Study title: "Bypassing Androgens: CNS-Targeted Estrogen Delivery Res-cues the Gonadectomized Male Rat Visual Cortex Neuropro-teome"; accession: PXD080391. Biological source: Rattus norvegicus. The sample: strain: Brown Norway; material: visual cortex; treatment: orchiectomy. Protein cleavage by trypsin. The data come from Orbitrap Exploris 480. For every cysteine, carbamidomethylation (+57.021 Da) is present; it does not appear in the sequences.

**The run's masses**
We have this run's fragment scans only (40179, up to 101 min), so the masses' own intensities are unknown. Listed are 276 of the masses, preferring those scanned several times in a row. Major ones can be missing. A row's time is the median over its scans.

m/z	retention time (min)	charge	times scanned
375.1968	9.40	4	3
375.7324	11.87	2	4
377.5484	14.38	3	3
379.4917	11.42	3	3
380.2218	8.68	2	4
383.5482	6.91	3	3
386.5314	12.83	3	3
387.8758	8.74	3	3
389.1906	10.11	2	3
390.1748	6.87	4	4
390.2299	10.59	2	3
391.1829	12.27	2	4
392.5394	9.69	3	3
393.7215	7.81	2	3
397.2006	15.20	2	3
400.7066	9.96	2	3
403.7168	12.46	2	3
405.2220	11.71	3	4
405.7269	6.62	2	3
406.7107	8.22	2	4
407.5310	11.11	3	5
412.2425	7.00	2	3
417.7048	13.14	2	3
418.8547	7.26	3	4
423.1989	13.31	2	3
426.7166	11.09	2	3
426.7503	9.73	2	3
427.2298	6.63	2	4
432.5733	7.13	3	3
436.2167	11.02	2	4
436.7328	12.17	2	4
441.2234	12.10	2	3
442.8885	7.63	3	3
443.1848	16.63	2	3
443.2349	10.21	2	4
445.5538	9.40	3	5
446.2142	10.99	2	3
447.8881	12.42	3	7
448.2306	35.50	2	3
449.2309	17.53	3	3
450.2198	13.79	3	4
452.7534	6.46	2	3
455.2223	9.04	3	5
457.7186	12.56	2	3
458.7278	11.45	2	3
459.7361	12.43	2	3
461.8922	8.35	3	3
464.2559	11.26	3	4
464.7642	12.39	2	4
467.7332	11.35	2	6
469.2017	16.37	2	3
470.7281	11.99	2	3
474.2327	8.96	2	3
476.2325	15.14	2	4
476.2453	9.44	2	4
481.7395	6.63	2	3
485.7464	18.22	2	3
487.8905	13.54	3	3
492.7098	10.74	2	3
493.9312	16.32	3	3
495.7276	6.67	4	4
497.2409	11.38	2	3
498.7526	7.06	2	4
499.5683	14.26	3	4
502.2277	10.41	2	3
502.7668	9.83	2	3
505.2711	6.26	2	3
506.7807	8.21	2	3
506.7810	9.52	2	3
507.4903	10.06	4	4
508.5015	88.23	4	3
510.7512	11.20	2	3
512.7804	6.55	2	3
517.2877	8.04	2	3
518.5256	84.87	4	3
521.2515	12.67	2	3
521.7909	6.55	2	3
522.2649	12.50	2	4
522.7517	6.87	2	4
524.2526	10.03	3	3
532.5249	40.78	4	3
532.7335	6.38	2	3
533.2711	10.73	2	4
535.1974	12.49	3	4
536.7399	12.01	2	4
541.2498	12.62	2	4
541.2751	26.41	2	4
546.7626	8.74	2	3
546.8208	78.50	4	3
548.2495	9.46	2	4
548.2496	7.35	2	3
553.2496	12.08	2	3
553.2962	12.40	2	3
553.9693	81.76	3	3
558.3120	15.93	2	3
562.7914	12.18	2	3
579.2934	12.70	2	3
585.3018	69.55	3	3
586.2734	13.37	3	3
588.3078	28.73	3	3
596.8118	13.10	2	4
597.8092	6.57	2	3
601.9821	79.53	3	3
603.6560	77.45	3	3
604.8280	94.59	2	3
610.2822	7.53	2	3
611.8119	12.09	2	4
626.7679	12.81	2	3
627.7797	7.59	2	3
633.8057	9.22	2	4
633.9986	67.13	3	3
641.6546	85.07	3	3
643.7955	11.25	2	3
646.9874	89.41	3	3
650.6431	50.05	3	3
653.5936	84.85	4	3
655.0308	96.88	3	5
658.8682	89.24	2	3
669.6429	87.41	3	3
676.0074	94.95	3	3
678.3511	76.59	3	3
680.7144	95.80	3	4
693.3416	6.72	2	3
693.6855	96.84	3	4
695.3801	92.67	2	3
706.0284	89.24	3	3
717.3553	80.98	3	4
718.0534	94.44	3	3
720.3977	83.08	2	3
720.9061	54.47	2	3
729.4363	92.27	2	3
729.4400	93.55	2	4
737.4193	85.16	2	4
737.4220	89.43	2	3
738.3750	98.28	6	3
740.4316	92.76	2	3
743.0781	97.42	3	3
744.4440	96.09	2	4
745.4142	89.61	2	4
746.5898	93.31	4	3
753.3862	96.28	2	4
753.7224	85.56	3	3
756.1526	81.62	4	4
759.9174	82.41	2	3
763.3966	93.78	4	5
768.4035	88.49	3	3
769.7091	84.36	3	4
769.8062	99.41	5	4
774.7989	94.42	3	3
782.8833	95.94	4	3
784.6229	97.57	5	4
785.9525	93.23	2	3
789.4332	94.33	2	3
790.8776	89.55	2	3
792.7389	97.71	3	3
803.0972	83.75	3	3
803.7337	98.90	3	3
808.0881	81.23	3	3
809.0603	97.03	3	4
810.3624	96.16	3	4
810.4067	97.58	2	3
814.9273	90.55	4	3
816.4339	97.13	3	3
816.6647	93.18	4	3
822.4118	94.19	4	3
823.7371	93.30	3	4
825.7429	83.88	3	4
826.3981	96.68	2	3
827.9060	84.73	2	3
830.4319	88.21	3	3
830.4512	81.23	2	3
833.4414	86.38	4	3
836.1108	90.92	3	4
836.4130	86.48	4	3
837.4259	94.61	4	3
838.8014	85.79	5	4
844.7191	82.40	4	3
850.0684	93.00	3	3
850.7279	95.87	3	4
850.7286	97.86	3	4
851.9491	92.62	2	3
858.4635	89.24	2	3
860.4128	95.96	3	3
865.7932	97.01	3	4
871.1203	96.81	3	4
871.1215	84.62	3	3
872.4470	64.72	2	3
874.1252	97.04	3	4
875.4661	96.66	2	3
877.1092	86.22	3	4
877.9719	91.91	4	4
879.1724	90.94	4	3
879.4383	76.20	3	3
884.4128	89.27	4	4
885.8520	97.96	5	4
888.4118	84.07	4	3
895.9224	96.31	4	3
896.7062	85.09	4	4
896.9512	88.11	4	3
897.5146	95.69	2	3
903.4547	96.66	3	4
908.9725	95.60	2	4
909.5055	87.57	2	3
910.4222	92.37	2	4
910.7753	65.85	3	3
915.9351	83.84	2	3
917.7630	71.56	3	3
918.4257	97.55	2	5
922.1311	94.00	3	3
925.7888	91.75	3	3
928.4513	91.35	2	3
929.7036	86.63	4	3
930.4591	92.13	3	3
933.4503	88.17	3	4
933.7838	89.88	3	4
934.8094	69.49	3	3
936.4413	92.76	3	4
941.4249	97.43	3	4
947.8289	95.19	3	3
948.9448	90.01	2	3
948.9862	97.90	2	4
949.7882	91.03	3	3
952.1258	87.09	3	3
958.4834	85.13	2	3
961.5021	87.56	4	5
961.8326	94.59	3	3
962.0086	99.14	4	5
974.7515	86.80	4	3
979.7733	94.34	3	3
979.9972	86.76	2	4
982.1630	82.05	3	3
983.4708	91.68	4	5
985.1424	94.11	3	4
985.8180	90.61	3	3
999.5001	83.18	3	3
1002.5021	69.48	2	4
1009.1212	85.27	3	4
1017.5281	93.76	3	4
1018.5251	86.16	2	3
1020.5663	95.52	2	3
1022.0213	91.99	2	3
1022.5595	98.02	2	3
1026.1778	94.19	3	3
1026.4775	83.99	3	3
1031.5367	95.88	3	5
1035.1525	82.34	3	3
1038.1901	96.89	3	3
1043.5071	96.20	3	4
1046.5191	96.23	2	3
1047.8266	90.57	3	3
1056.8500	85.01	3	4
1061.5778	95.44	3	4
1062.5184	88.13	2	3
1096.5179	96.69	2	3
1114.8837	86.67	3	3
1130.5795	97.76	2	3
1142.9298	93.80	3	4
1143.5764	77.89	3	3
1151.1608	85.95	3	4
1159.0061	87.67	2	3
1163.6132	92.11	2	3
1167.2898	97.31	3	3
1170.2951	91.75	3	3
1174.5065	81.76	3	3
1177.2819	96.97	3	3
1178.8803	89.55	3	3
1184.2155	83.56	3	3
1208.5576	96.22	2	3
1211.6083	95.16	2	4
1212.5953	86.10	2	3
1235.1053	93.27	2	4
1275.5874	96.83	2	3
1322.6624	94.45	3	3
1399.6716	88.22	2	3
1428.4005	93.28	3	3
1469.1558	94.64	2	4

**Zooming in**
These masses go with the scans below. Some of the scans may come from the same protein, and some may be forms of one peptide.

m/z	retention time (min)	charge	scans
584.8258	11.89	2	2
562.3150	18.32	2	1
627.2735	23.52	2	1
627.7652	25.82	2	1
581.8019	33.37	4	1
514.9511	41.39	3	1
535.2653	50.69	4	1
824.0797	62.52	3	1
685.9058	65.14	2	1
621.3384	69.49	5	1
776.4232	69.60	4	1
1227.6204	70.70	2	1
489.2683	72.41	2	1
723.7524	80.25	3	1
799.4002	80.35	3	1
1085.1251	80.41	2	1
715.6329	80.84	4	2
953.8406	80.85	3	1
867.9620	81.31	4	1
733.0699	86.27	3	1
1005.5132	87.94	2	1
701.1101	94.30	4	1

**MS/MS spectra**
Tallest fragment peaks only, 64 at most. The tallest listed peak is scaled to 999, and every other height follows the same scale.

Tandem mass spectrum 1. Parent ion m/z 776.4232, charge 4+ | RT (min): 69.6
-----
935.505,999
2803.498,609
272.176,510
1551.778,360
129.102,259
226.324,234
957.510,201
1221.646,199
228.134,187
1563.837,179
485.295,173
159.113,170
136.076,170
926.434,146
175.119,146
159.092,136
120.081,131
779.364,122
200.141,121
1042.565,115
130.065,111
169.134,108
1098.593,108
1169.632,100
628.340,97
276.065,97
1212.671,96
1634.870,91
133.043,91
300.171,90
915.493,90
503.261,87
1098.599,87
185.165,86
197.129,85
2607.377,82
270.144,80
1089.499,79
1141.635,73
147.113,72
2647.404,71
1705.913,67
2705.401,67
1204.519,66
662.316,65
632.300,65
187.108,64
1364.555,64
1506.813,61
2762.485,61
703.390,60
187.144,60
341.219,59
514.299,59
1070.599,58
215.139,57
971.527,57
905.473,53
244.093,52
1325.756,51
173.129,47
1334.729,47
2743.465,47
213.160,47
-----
Potential peptides:
* WLPVSLRPVYADAAGTALPAARPEDGRPR	high
Ion assignments:
mz,ion
136.076,Imm-Y
159.092,Imm-W
175.119,y1
300.171,b2
485.295,y4
703.390,y13++
1221.646,y11
1334.729,y12
1506.813,y14
1563.837,y15
1634.870,y16
1705.913,y17
2607.377,y25
2803.498,y27
Apparently also in the isolation window: SVCDYFFEAQER (2+), giving b2 187.108, y4 503.261, y5 632.300, y6 779.364, y7 926.434, y8 1089.499, y10 1364.555

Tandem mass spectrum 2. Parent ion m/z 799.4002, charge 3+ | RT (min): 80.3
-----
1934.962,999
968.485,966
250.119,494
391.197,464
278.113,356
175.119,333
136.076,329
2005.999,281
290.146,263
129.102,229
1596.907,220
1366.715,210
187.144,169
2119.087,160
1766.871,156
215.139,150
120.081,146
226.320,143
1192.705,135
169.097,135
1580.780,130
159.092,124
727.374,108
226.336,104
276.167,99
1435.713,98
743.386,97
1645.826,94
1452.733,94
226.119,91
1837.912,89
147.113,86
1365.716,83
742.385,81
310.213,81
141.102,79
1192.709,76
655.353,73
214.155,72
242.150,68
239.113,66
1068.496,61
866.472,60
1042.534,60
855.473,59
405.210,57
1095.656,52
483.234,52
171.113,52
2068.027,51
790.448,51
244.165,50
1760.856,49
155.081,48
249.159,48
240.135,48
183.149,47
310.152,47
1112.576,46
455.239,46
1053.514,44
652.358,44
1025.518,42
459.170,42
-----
Potential peptides:
* NYLAPAWGAPWVINNPARDDR	high
Ion assignments:
mz,ion
136.076,Imm-Y
141.102,int. AP-CO
159.092,Imm-W
169.097,int. AP
175.119,y1
226.119,int. GAP
240.135,int. APA
250.119,a2
278.113,b2
290.146,y2
391.197,b3
483.234,int. PAWGA
1053.514,y9-NH3
1435.713,y12-NH3
1452.733,y12
1580.780,y14
1766.871,y15
1837.912,y16
1934.962,y17
2005.999,y18
2119.087,y19
Apparently also in the isolation window: LTLYDIAHTPGVAADLSHIETR (3+), giving b2 215.139, y2 276.167, y3 405.210, y5 655.353, y6 742.385, y7 855.473, y10 1112.576, y13 1365.716

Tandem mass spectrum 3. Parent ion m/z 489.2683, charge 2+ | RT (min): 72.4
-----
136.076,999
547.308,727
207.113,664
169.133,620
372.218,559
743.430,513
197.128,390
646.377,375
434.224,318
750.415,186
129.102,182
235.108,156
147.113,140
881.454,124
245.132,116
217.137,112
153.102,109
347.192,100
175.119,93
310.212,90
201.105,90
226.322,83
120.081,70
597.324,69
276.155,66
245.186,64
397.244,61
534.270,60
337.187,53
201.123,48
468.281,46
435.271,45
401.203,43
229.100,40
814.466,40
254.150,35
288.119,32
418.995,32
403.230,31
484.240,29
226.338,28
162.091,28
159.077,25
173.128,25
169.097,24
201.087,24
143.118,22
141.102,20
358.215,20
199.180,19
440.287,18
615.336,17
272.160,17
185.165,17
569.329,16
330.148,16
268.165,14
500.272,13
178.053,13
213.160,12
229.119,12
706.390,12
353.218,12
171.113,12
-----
Potential peptides:
* MISVLGTEK	very high
Ion assignments:
mz,ion
129.102,y1-H2O
147.113,y1
217.137,a2
245.132,b2
254.150,int. LGT-H2O
272.160,int. LGT
276.155,y2
288.119,int. GTE
401.203,int. LGTE
434.224,y4
547.308,y5
646.377,y6

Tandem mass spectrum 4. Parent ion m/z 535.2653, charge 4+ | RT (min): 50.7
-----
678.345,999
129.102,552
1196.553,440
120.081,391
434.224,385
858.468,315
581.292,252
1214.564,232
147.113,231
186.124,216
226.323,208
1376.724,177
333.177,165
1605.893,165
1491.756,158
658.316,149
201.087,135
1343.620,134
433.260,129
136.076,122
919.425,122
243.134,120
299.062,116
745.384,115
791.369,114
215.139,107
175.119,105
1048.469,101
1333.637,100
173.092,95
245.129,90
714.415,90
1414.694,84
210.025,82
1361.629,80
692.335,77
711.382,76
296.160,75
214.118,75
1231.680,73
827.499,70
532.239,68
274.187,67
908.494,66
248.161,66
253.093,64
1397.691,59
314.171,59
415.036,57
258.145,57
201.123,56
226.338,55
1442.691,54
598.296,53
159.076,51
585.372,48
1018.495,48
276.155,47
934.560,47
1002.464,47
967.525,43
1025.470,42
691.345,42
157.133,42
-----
Potential peptides:
* EALEQKDREDFVPFTGEK	very high
Ion assignments:
mz,ion
120.081,Imm-F
129.102,y1-H2O
147.113,y1
159.076,int. TG
173.092,a2
201.087,b2
215.139,int. LE-CO
243.134,int. LE
245.129,int. PF
258.145,y2-H2O
276.155,y2
296.160,b3-H2O
314.171,b3
333.177,y3
434.224,y4
532.239,int. PFTGE
581.292,y5
678.345,y6
1196.553,b10-H2O
1214.564,b10
1333.637,a11
1343.620,b11-H2O
1361.629,b11
1442.691,b12-H2O

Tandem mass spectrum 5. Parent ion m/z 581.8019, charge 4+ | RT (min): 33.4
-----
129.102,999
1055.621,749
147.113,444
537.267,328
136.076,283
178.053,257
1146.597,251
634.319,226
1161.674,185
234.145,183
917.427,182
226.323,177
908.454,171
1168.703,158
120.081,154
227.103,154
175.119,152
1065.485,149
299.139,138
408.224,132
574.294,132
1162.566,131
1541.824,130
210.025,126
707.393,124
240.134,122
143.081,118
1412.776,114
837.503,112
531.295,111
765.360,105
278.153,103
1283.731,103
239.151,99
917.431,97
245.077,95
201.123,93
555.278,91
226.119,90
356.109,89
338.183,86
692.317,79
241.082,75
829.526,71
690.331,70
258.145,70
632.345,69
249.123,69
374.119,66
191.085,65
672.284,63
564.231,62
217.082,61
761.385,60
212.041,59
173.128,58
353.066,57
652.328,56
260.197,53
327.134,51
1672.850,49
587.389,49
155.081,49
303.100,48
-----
Potential peptides:
* EAKPEPMEEDLPENKKQALK	very high
Ion assignments:
mz,ion
129.102,y1-H2O
147.113,y1
260.197,y2
356.109,int. EED-H2O
374.119,int. EED
408.224,b4-H2O
537.267,b5-H2O
555.278,b5
587.389,y5
634.319,b6-H2O
652.328,b6
765.360,b7-H2O
829.526,y7
1055.621,y9
1168.703,y10
1283.731,y11
1412.776,y12
1541.824,y13
1672.850,y14

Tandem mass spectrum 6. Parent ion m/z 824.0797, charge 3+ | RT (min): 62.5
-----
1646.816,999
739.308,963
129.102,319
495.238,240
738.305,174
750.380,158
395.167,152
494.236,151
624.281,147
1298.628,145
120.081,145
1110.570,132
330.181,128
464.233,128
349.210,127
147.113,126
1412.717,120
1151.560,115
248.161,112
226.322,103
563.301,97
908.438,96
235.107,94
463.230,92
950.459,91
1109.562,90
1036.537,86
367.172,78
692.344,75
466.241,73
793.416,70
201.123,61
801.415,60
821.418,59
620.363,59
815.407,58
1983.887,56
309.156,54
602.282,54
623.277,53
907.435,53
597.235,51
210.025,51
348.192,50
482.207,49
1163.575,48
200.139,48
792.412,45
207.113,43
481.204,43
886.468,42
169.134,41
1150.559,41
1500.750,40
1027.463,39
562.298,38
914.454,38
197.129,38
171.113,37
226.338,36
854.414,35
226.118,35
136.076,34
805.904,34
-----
Potential peptides:
* AKPVFEEPPNPTNVEASLQQM[Oxidation]K	high
Ion assignments:
mz,ion
120.081,Imm-F
129.102,y1-H2O
147.113,y1
200.139,b2
750.380,y6
801.415,b7
821.418,y7
886.468,y8-CH4SO
950.459,y8
1109.562,b10
1163.575,y10

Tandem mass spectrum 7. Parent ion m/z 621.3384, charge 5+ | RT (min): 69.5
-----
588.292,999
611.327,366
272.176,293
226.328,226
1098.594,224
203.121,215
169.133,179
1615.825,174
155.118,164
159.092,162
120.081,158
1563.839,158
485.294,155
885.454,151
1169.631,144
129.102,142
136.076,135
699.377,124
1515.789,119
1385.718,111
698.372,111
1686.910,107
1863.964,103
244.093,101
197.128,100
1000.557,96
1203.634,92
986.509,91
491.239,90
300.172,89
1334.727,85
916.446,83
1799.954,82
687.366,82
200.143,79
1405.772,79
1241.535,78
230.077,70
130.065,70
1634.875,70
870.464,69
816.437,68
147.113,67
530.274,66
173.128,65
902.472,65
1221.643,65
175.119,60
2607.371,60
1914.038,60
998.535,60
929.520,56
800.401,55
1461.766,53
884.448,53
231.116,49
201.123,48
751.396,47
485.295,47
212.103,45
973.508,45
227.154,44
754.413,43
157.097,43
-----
Same neutral mass as scan 1, in a different charge state and at about the same time. Shared peaks include scan 1's b2, y1, y4, y11, y12, y15, y16 and y25.
Potential peptides:
* WLPVSLRPVYADAAGTALPAARPEDGRPR	high
Ion assignments:
mz,ion
136.076,Imm-Y
159.092,Imm-W
175.119,y1
272.176,y2
300.172,b2
485.294,y4
611.327,y11++
699.377,b12++
1203.634,y11-H2O
1221.643,y11
1334.727,y12
1405.772,y13
1563.839,y15
1634.875,y16
2607.371,y25
Apparently also in the isolation window: VMDNLNLPKPHQIDIAVPANMR (4+), giving b2 231.116, y4 491.239, y5 588.292, b7 800.401, y9 986.509, y13 1461.766, b14 1615.825, y15 1686.910, b16 1799.954, y17 1914.038

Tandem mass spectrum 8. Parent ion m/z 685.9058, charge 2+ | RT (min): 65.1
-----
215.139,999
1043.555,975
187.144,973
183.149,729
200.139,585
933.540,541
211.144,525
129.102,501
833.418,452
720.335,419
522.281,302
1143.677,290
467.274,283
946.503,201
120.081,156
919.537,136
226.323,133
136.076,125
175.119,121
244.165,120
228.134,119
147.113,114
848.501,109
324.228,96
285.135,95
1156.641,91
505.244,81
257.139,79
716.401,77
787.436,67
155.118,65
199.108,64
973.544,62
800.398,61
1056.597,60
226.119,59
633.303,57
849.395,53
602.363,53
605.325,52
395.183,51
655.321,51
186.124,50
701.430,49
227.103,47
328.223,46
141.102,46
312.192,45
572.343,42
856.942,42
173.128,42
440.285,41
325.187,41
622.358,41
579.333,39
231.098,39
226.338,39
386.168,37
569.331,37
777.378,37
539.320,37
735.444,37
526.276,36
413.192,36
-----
Potential peptides:
* NIPIPTLKEFAK	very high
Ion assignments:
mz,ion
120.081,Imm-F
129.102,y1-H2O
147.113,y1
200.139,a2
228.134,b2
312.192,int. IPT
324.228,int. IPI
325.187,b3
440.285,int. PTLK
467.274,y8++
569.331,int. PTLKE
572.343,y10++
605.325,y5-NH3
622.358,y5
716.401,int. PTLKEF
735.444,y6
933.540,y8
1143.677,y10
Apparently also in the isolation window: HFQLEQDKPEEQTAHAFVNVLTR (4+), giving y1 175.119, b2 285.135, b3 413.192, b4 526.276, y5 602.363, b5 655.321, y6 701.430, y7 848.501, y8 919.537, y9 1056.597

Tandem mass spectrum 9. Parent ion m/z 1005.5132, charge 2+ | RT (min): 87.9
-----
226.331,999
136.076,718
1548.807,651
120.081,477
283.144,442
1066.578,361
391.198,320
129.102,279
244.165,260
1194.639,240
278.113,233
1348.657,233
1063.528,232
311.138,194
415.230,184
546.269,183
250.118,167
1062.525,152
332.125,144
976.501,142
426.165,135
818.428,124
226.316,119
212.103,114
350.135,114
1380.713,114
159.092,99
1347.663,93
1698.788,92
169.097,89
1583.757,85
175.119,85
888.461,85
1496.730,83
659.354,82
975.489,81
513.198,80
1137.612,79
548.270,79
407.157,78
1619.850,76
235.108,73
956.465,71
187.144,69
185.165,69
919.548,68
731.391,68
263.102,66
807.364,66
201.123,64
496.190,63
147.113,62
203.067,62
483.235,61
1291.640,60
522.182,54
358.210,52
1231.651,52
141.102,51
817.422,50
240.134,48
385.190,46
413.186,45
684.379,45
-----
Relative to scan 2, this peptide measures about 386.17 Da lighter. The peaks in common include scan 2's b2, b3 and y1. Moved by the same mass: that scan's y12 to 1066.578 (y9 here), y14 to 1194.639 (y11 here), y15 to 1380.713 (y12 here), y17 to 1548.807 (y14 here), y18 to 1619.850 (y15 here).
Potential peptides:
* NYLAPAWGAPWVINNPAR	high
Ion assignments:
mz,ion
136.076,Imm-Y
159.092,Imm-W
175.119,y1
240.134,int. APA
250.118,a2
278.113,b2
391.198,b3
483.235,int. PAWGA
684.379,y6
1066.578,y9
1137.612,y10
1194.639,y11
1380.713,y12
1548.807,y14
1619.850,y15
Apparently also in the isolation window: YFDSFGDLSSASAIMGNPK (2+), giving y1 147.113, y2 244.165, b2 311.138, y3 358.210, y4 415.230, b3 426.165, b4 513.198, y5 546.269, y6 659.354, y8 817.422, y9 888.461, y10 975.489, y11 1062.525, y14 1347.663

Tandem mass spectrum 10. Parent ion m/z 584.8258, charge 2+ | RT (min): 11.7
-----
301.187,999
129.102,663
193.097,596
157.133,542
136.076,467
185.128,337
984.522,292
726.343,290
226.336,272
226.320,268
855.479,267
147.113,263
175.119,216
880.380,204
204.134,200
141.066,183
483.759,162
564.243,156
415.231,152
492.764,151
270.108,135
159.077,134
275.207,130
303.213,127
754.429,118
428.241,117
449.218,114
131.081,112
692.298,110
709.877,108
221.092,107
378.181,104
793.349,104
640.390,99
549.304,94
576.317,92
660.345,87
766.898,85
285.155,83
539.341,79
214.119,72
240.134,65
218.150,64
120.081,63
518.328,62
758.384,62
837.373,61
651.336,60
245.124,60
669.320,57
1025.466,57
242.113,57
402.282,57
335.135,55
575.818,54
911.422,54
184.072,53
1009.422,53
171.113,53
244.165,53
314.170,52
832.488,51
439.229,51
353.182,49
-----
Potential peptides:
* ALETNTHVRK	very high
Ion assignments:
mz,ion
129.102,y1-H2O
147.113,y1
157.133,a2
185.128,b2
303.213,y2
314.170,b3
402.282,y3
428.241,y7++
483.759,y8-H2O++
492.764,y8++
539.341,y4
549.304,y9++
575.818,p-H2O++
576.317,p-NH3++
640.390,y5
754.429,y6
855.479,y7
984.522,y8
Apparently also in the isolation window: GTESTQDACAK (2+), giving b2 159.077, y2 218.150, y3 378.181, y4 449.218, y5 564.243, y6 692.298, y7 793.349, y8 880.380, y9 1009.422

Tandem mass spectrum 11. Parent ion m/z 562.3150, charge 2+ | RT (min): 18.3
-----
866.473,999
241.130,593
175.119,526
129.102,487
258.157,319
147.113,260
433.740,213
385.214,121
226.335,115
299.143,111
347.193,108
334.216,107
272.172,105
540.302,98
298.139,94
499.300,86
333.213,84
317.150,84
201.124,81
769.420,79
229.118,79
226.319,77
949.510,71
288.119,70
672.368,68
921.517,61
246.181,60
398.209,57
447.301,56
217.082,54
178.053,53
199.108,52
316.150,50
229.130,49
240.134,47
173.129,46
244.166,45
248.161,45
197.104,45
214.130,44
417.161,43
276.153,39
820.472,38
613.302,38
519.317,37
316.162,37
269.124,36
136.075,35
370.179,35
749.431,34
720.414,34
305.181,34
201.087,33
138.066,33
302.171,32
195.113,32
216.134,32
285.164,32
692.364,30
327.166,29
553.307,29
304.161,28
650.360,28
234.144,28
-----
Potential peptides:
* TRPPPTVAER	very high
Ion assignments:
mz,ion
173.129,int. TV-CO
175.119,y1
195.113,int. PP
199.108,int. PT
201.087,int. AE
201.124,int. TV
241.130,b2-NH3
258.157,b2
304.161,y2
385.214,y7++
433.740,y8++
553.307,p-H2O++
650.360,b6
672.368,y6
749.431,b7
769.420,y7
820.472,b8
866.473,y8
921.517,a9
949.510,b9

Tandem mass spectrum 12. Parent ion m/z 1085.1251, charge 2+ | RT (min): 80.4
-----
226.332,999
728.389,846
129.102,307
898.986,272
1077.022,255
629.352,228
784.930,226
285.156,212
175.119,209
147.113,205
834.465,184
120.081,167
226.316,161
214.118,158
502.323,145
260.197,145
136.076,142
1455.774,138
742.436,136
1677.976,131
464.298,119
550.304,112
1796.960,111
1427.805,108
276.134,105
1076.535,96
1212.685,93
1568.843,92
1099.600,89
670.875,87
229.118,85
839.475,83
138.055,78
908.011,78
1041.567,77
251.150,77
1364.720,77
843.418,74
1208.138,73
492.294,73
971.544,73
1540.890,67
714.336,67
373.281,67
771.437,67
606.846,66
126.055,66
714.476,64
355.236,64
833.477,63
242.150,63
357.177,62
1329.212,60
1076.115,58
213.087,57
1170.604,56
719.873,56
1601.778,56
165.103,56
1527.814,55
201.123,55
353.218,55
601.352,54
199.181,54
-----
Potential peptides:
* LLQHHITQQLQDIVEILK	very high
Ion assignments:
mz,ion
129.102,y1-H2O
147.113,y1
199.181,a2
201.123,int. DI-CO
229.118,int. DI
242.150,int. LQ
251.150,int. HI
260.197,y2
355.236,b3
357.177,int. LQD
373.281,y3
464.298,a4
492.294,b4
502.323,y4
550.304,b9++
606.846,b10++
629.352,b5
670.875,b11++
714.476,y6
719.873,b12-NH3++
728.389,b12++
742.436,b6
784.930,b13++
834.465,b14++
839.475,y14++
898.986,b15++
908.011,y15++
971.544,b8
1076.115,p-H2O++
1099.600,b9
1212.685,b10
1427.805,y12
1455.774,b12
1540.890,y13
1568.843,b13
1796.960,b15

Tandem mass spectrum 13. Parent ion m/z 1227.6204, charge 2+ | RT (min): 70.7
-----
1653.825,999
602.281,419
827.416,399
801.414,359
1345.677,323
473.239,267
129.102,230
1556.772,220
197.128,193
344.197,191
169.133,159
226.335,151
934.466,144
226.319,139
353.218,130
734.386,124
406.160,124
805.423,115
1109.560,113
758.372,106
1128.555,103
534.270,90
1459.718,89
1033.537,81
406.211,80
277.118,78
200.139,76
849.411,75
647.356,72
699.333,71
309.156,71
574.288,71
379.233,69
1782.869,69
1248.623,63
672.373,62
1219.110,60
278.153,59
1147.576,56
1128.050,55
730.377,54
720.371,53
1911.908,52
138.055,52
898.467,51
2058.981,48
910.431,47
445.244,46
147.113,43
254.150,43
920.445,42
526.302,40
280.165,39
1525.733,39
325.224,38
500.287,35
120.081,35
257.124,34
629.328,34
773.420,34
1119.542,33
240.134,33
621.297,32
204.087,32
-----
Relative to scan 6, the neutral mass is about 15.99 Da lighter. Shared peaks include that scan's b2, b7, b10 and y1. Moved by the same mass: that scan's y6 to 734.386, y7 to 805.423, y8 to 934.466, y10 to 1147.576.
Potential peptides:
* AKPVFEEPPNPTNVEASLQQMK	very high
Ion assignments:
mz,ion
120.081,Imm-F
129.102,y1-H2O
147.113,y1
169.133,int. PV-CO
197.128,int. PV
200.139,b2
257.124,int. QQ
277.118,int. FE
278.153,y2
280.165,b3-NH3
309.156,int. PPN
325.224,int. KPV
344.197,int. PVF
379.233,b4-NH3
406.160,int. FEE
406.211,y3
473.239,int. PVFE
526.302,b5-NH3
534.270,y4
602.281,int. PVFEE
621.297,int. PPNPTN
647.356,y5
672.373,b6
699.333,int. PVFEEP
734.386,y6
773.420,a7
801.414,b7
805.423,y7
827.416,y15++
898.467,b8
934.466,y8
1033.537,y9
1109.560,b10
1119.542,y20-NH3++
1128.050,y20++
1128.555,y20++ 13C
1147.576,y10
1219.110,p-NH3++
1248.623,y11
1345.677,y12
1459.718,y13
1556.772,y14
1653.825,y15
1782.869,y16
1911.908,y17
2058.981,y18

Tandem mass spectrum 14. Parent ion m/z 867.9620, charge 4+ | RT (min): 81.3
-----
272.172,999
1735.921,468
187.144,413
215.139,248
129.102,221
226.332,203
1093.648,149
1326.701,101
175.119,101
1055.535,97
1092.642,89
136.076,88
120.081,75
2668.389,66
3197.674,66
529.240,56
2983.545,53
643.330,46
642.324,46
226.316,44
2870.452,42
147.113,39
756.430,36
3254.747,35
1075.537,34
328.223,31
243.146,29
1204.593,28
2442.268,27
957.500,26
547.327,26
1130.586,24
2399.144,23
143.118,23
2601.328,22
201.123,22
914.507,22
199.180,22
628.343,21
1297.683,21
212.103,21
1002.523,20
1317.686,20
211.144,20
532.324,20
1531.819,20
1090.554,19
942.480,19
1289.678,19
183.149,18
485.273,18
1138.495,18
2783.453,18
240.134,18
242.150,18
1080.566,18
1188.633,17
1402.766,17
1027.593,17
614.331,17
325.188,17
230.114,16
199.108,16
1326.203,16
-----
Potential peptides:
* TLLSDPTYRELIEQLQNKPSDLGTKLQDPR	high
Ion assignments:
mz,ion
136.076,Imm-Y
175.119,y1
187.144,a2
199.108,int. PT
201.123,int. LS
215.139,b2
242.150,int. QL
243.146,int. NK
272.172,y2
328.223,b3
485.273,int. KLQD
628.343,y5
756.430,y6
914.507,y8
1027.593,y9
1289.678,b11
1297.683,b23-H2O++
1326.701,y12
1402.766,b12
1531.819,b13
2442.268,b21
3197.674,b28

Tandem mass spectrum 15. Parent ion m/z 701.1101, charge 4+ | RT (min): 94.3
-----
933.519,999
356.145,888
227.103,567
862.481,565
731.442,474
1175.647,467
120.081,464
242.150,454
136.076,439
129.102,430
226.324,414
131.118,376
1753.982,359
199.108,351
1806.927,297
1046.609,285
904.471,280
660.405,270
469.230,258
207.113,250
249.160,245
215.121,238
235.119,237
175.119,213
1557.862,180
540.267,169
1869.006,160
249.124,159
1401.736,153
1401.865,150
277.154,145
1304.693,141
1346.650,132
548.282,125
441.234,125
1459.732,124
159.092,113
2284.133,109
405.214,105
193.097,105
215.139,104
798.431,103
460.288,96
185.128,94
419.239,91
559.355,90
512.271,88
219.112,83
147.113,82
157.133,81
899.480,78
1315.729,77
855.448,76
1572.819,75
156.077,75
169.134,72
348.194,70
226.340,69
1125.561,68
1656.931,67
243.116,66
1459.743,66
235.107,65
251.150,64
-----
Potential peptides:
* LQYLAFMQPHLLGNEFTHLEFPR	very high
Ion assignments:
mz,ion
120.081,Imm-F
136.076,Imm-Y
175.119,y1
242.150,b2
348.194,int. YLA
405.214,b3
419.239,y3
441.234,y7-H2O++
548.282,y4
798.431,y6
855.448,y14++
899.480,y7
1346.650,y11
1459.732,y12
1572.819,y13
1806.927,y15
2284.133,y19

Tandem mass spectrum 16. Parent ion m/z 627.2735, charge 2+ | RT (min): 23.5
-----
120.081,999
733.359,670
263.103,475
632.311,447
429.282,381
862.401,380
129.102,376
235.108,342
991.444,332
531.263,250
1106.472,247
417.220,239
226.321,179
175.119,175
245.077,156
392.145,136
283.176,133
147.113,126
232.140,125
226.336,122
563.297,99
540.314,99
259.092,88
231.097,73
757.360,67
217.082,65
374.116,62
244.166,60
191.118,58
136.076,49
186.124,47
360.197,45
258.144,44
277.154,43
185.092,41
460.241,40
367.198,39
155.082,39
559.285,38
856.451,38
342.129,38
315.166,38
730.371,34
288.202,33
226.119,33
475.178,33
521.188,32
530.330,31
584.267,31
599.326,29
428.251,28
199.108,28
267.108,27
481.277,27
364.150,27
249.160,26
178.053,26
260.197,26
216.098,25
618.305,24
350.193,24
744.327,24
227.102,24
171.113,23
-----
Potential peptides:
* FDEETTNGQGR	very high
Ion assignments:
mz,ion
120.081,Imm-F
175.119,y1
216.098,int. TN
217.082,int. DE-CO
231.097,int. ET
232.140,y2
235.108,a2
245.077,int. DE
259.092,int. EE
263.103,b2
360.197,y3
364.150,a3
392.145,b3
417.220,y4
521.188,b4
531.263,y5
632.311,y6
733.359,y7
862.401,y8
991.444,y9
1106.472,y10

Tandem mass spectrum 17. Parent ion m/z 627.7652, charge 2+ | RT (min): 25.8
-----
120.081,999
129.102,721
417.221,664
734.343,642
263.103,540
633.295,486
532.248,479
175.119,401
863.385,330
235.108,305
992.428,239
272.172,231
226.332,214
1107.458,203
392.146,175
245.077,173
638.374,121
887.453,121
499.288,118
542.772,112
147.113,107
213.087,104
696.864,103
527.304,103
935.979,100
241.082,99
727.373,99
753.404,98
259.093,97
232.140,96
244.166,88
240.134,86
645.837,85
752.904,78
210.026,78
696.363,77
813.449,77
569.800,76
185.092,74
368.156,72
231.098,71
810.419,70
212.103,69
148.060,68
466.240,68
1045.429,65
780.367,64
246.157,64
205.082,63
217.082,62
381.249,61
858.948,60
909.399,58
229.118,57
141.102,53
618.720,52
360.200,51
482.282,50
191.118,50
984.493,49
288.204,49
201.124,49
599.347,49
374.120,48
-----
Compared with scan 16, this peptide measures about 0.98 Da heavier. Recurring here: scan 16's b2, b3, y1, y2, y3 and y4. Shifted by that mass: that scan's y5 to 532.248, y6 to 633.295, y7 to 734.343, y8 to 863.385, y9 to 992.428.
Potential peptides:
* FDEETTN[Deamidated]GQGR	very high
Ion assignments:
mz,ion
120.081,Imm-F
175.119,y1
213.087,int. ET-H2O
217.082,int. TN[Deamidated]
231.098,int. ET
232.140,y2
235.108,a2
241.082,int. EE-H2O
245.077,int. DE
259.093,int. EE
263.103,b2
360.200,y3
374.120,int. DEE
392.146,b3
417.221,y4
532.248,y5
633.295,y6
734.343,y7
863.385,y8
992.428,y9
1107.458,y10

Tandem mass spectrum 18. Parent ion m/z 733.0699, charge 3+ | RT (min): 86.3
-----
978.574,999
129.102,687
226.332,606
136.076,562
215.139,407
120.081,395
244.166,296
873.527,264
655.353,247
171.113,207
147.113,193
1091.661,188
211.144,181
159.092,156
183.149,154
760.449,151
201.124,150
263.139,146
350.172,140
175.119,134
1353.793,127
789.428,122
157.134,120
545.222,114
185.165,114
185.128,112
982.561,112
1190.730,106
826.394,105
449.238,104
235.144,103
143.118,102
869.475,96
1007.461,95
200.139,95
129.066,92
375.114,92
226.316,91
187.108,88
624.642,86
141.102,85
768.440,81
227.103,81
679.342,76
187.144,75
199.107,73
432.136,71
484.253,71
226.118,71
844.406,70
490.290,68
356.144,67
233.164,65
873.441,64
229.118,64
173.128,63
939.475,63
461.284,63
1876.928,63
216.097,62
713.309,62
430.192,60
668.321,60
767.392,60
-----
Potential peptides:
* LGSGDDISVYVIPLIHGNKLS	high
Ion assignments:
mz,ion
136.076,Imm-Y
143.118,a2
171.113,b2
201.124,y2-H2O
350.172,int. SVY
375.114,int. SGDD
430.192,b5
449.238,int. SVYV
461.284,int. PLIH
545.222,b6
655.353,y6
768.440,y7
826.394,b9-H2O
844.406,b9
978.574,y9
1007.461,b10
1091.661,y10
1190.730,y11
1353.793,y12

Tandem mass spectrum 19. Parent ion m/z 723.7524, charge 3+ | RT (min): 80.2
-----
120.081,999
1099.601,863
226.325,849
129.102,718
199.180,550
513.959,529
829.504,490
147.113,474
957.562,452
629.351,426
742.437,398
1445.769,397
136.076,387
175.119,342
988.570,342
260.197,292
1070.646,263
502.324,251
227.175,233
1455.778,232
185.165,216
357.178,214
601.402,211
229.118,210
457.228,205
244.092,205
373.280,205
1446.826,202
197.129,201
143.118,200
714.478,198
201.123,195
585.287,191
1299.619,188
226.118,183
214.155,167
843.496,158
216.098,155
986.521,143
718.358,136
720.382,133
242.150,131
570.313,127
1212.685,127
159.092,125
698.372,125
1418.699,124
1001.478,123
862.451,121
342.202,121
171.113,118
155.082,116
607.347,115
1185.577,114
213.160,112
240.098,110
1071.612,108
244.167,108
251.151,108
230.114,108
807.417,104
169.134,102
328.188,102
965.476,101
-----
Same neutral mass as scan 12, at another charge and at about the same time. Recurring here: scan 12's b9, b10, b12, y1, y2, y3, y4 and y6.
Potential peptides:
* LLQHHITQQLQDIVEILK	very high
Ion assignments:
mz,ion
129.102,y1-H2O
147.113,y1
199.180,a2
227.175,b2
260.197,y2
328.188,int. DIV
342.202,int. IVE
357.178,int. LQD
373.280,y3
457.228,int. DIVE
502.324,y4
629.351,b5
714.478,y6
742.437,b6
829.504,y7
957.562,y8
1070.646,y9
1071.612,a9
1099.601,b9
1212.685,b10
1455.778,b12

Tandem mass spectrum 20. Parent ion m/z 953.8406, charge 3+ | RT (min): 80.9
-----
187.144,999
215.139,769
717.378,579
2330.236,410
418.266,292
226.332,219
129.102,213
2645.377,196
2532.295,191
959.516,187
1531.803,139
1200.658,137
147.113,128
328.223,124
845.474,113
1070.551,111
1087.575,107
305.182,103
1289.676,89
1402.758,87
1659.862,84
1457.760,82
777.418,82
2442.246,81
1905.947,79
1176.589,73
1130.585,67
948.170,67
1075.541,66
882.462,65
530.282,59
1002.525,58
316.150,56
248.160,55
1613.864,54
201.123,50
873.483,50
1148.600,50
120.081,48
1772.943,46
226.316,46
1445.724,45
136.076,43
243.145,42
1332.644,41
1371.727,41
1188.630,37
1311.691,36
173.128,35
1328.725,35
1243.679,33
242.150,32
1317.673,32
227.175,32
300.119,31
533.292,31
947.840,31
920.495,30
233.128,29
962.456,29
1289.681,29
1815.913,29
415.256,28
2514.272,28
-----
Relative to scan 14, this peptide measures about 609.32 Da lighter. The peaks in common include that scan's b2, b3, b11, b12, b13 and b21. Moved by the same mass: that scan's y6 to 147.113 (y1 here), y8 to 305.182 (y3 here), y9 to 418.266 (y4 here), y12 to 717.378 (y7 here).
Potential peptides:
* TLLSDPTYRELIEQLQNKPSDLGTK	very high
Ion assignments:
mz,ion
129.102,y1-H2O
136.076,Imm-Y
147.113,y1
187.144,a2
201.123,y4-NH3++
215.139,b2
227.175,int. LL
242.150,int. QL
243.145,int. NK
248.160,y2
300.119,int. SDP
305.182,y3
316.150,int. LSD
328.223,b3
415.256,b4
418.266,y4
530.282,b5
533.292,y5
717.378,y7
777.418,y14-NH3++
845.474,y8
882.462,y23+++
947.840,p-H2O+++
948.170,p-NH3+++
959.516,y9
1070.551,y10-NH3
1087.575,y10
1148.600,a10
1176.589,b10
1200.658,y11
1289.676,b11
1311.691,y12-NH3
1328.725,y12
1402.758,b12
1457.760,y13
1531.803,b13
1659.862,b14
1772.943,b15
2330.236,y20
2442.246,b21
2514.272,y22-H2O
2532.295,y22
2645.377,y23

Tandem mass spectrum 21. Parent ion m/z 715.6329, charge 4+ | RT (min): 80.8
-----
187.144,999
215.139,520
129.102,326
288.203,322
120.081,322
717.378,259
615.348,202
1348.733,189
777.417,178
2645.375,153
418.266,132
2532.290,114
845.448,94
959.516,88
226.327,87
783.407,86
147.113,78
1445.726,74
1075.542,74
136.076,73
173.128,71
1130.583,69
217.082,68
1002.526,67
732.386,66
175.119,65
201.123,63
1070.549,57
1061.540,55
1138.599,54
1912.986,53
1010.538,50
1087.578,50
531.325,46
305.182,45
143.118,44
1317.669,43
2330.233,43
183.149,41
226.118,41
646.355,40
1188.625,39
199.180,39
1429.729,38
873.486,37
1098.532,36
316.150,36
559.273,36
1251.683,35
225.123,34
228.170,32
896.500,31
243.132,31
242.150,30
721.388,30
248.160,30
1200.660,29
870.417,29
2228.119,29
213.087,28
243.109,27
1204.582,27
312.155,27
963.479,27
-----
Same neutral mass as scan 20, in a different charge state and at about the same time. The peaks in common include that scan's y4, y7, y9, y10, y11, y20, y22 and y23.
Potential peptides:
* TLLSDPTYRELIEQLQNKPSDLGTK	high
Ion assignments:
mz,ion
129.102,y1-H2O
136.076,Imm-Y
147.113,y1
187.144,a2
201.123,y4-NH3++
213.087,int. DP
215.139,b2
225.123,int. EL-H2O
242.150,int. QL
243.109,int. QN
243.132,int. EL
248.160,y2
305.182,y3
316.150,int. LSD
418.266,y4
717.378,y7
777.417,y20+++
959.516,y9
1070.549,y10-NH3
1087.578,y10
1200.660,y11
2330.233,y20
2532.290,y22
2645.375,y23

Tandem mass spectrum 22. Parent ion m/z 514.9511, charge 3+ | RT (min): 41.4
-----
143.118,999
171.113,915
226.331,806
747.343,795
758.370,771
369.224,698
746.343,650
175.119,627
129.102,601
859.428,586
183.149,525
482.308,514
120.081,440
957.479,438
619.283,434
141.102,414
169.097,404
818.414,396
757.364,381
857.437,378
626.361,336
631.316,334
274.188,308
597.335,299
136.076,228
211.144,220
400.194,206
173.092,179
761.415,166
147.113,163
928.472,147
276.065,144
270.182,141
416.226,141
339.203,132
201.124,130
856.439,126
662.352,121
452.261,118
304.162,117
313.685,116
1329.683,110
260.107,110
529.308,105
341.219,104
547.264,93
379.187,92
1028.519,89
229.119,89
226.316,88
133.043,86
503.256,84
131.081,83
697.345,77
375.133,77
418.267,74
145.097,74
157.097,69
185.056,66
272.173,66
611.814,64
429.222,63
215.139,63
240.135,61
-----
Potential peptides:
* RPPTPGPDVPISGPR	high
Ion assignments:
mz,ion
175.119,y1
272.173,y2
313.685,y6++
416.226,y4
452.261,b4
529.308,y5
626.361,y6
818.414,b8

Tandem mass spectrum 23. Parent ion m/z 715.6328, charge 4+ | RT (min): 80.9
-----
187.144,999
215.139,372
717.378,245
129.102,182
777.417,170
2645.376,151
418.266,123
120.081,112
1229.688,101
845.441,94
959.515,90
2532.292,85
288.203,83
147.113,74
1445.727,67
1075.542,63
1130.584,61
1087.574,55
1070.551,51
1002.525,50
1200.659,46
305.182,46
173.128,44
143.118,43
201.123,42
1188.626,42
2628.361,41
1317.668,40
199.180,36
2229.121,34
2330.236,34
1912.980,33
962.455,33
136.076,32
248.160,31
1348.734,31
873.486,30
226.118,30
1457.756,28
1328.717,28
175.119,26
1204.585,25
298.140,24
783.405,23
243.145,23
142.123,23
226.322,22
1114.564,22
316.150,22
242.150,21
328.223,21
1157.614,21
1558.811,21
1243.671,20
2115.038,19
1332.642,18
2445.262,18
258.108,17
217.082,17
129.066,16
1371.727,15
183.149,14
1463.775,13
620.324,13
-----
The same precursor as scan 21 and at about the same time. The peaks in common include that scan's y7, y9, y10, y11, y20, y20+++, y22 and y23.
Potential peptides:
* TLLSDPTYRELIEQLQNKPSDLGTK	very high
Ion assignments:
mz,ion
129.102,y1-H2O
136.076,Imm-Y
147.113,y1
187.144,a2
201.123,y4-NH3++
215.139,b2
242.150,int. QL
243.145,int. NK
248.160,y2
258.108,int. EQ
298.140,int. LSD-H2O
305.182,y3
316.150,int. LSD
328.223,b3
418.266,y4
620.324,y6
717.378,y7
777.417,y20+++
959.515,y9
1070.551,y10-NH3
1087.574,y10
1200.659,y11
1328.717,y12
1457.756,y13
2330.236,y20
2445.262,y21
2532.292,y22
2628.361,y23-NH3
2645.376,y23

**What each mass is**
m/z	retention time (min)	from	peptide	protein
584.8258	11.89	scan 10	ALETNTHVRK	Tmod2
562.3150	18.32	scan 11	TRPPPTVAER	Btbd17
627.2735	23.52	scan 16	FDEETTNGQGR	Tmod2
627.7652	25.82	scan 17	FDEETTN[Deamidated]GQGR	Tmod2
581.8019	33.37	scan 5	EAKPEPMEEDLPENKKQALK	Stip1
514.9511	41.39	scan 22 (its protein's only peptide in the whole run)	RPPTPGPDVPISGPR	Prr36 (rests on one peptide)
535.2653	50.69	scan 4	EALEQKDREDFVPFTGEK	Tmod2
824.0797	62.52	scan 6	AKPVFEEPPNPTNVEASLQQM[Oxidation]K	Tmod2
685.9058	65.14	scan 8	NIPIPTLKEFAK	Tmod2
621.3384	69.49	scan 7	WLPVSLRPVYADAAGTALPAARPEDGRPR	Btbd17
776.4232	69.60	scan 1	WLPVSLRPVYADAAGTALPAARPEDGRPR	Btbd17
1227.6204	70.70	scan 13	AKPVFEEPPNPTNVEASLQQMK	Tmod2
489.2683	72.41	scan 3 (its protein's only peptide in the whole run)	MISVLGTEK	Casq2 (rests on one peptide)
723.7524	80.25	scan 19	LLQHHITQQLQDIVEILK	Ppm1h
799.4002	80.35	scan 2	NYLAPAWGAPWVINNPARDDR	Btbd17
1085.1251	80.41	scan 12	LLQHHITQQLQDIVEILK	Ppm1h
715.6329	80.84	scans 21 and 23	TLLSDPTYRELIEQLQNKPSDLGTK	Stip1
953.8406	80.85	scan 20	TLLSDPTYRELIEQLQNKPSDLGTK	Stip1
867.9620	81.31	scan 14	TLLSDPTYRELIEQLQNKPSDLGTKLQDPR	Stip1
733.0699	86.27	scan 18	LGSGDDISVYVIPLIHGNKLS	Ppm1h
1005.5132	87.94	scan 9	NYLAPAWGAPWVINNPAR	Btbd17
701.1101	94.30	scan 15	LQYLAFMQPHLLGNEFTHLEFPR	Ppm1h

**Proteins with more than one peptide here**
- Scans 1, 2, 7, 9 and 11: 4 peptides of BTB/POZ domain-containing protein 17 (Btbd17, A6HKJ0). These scans cover residues 270-279, 344-364 and 393-421 of its 507 residues.
- Scans 4, 6, 8, 10, 13, 16 and 17: 5 peptides of Tropomodulin-2 (Tmod2, P70566). These scans cover residues 76-93, 149-159, 172-193 and 209-230 of its 351 residues.
- Scans 5, 14, 20, 21 and 23: 3 peptides of Stress-induced-phosphoprotein 1 (Stip1, O35814). These scans cover residues 145-174 and 208-227 of its 543 residues.
- Scans 12, 15, 18 and 19: 3 peptides of Protein phosphatase 1H (Ppm1h, Q5M821). These scans cover residues 164-181, 314-336 and 493-513 of its 513 residues.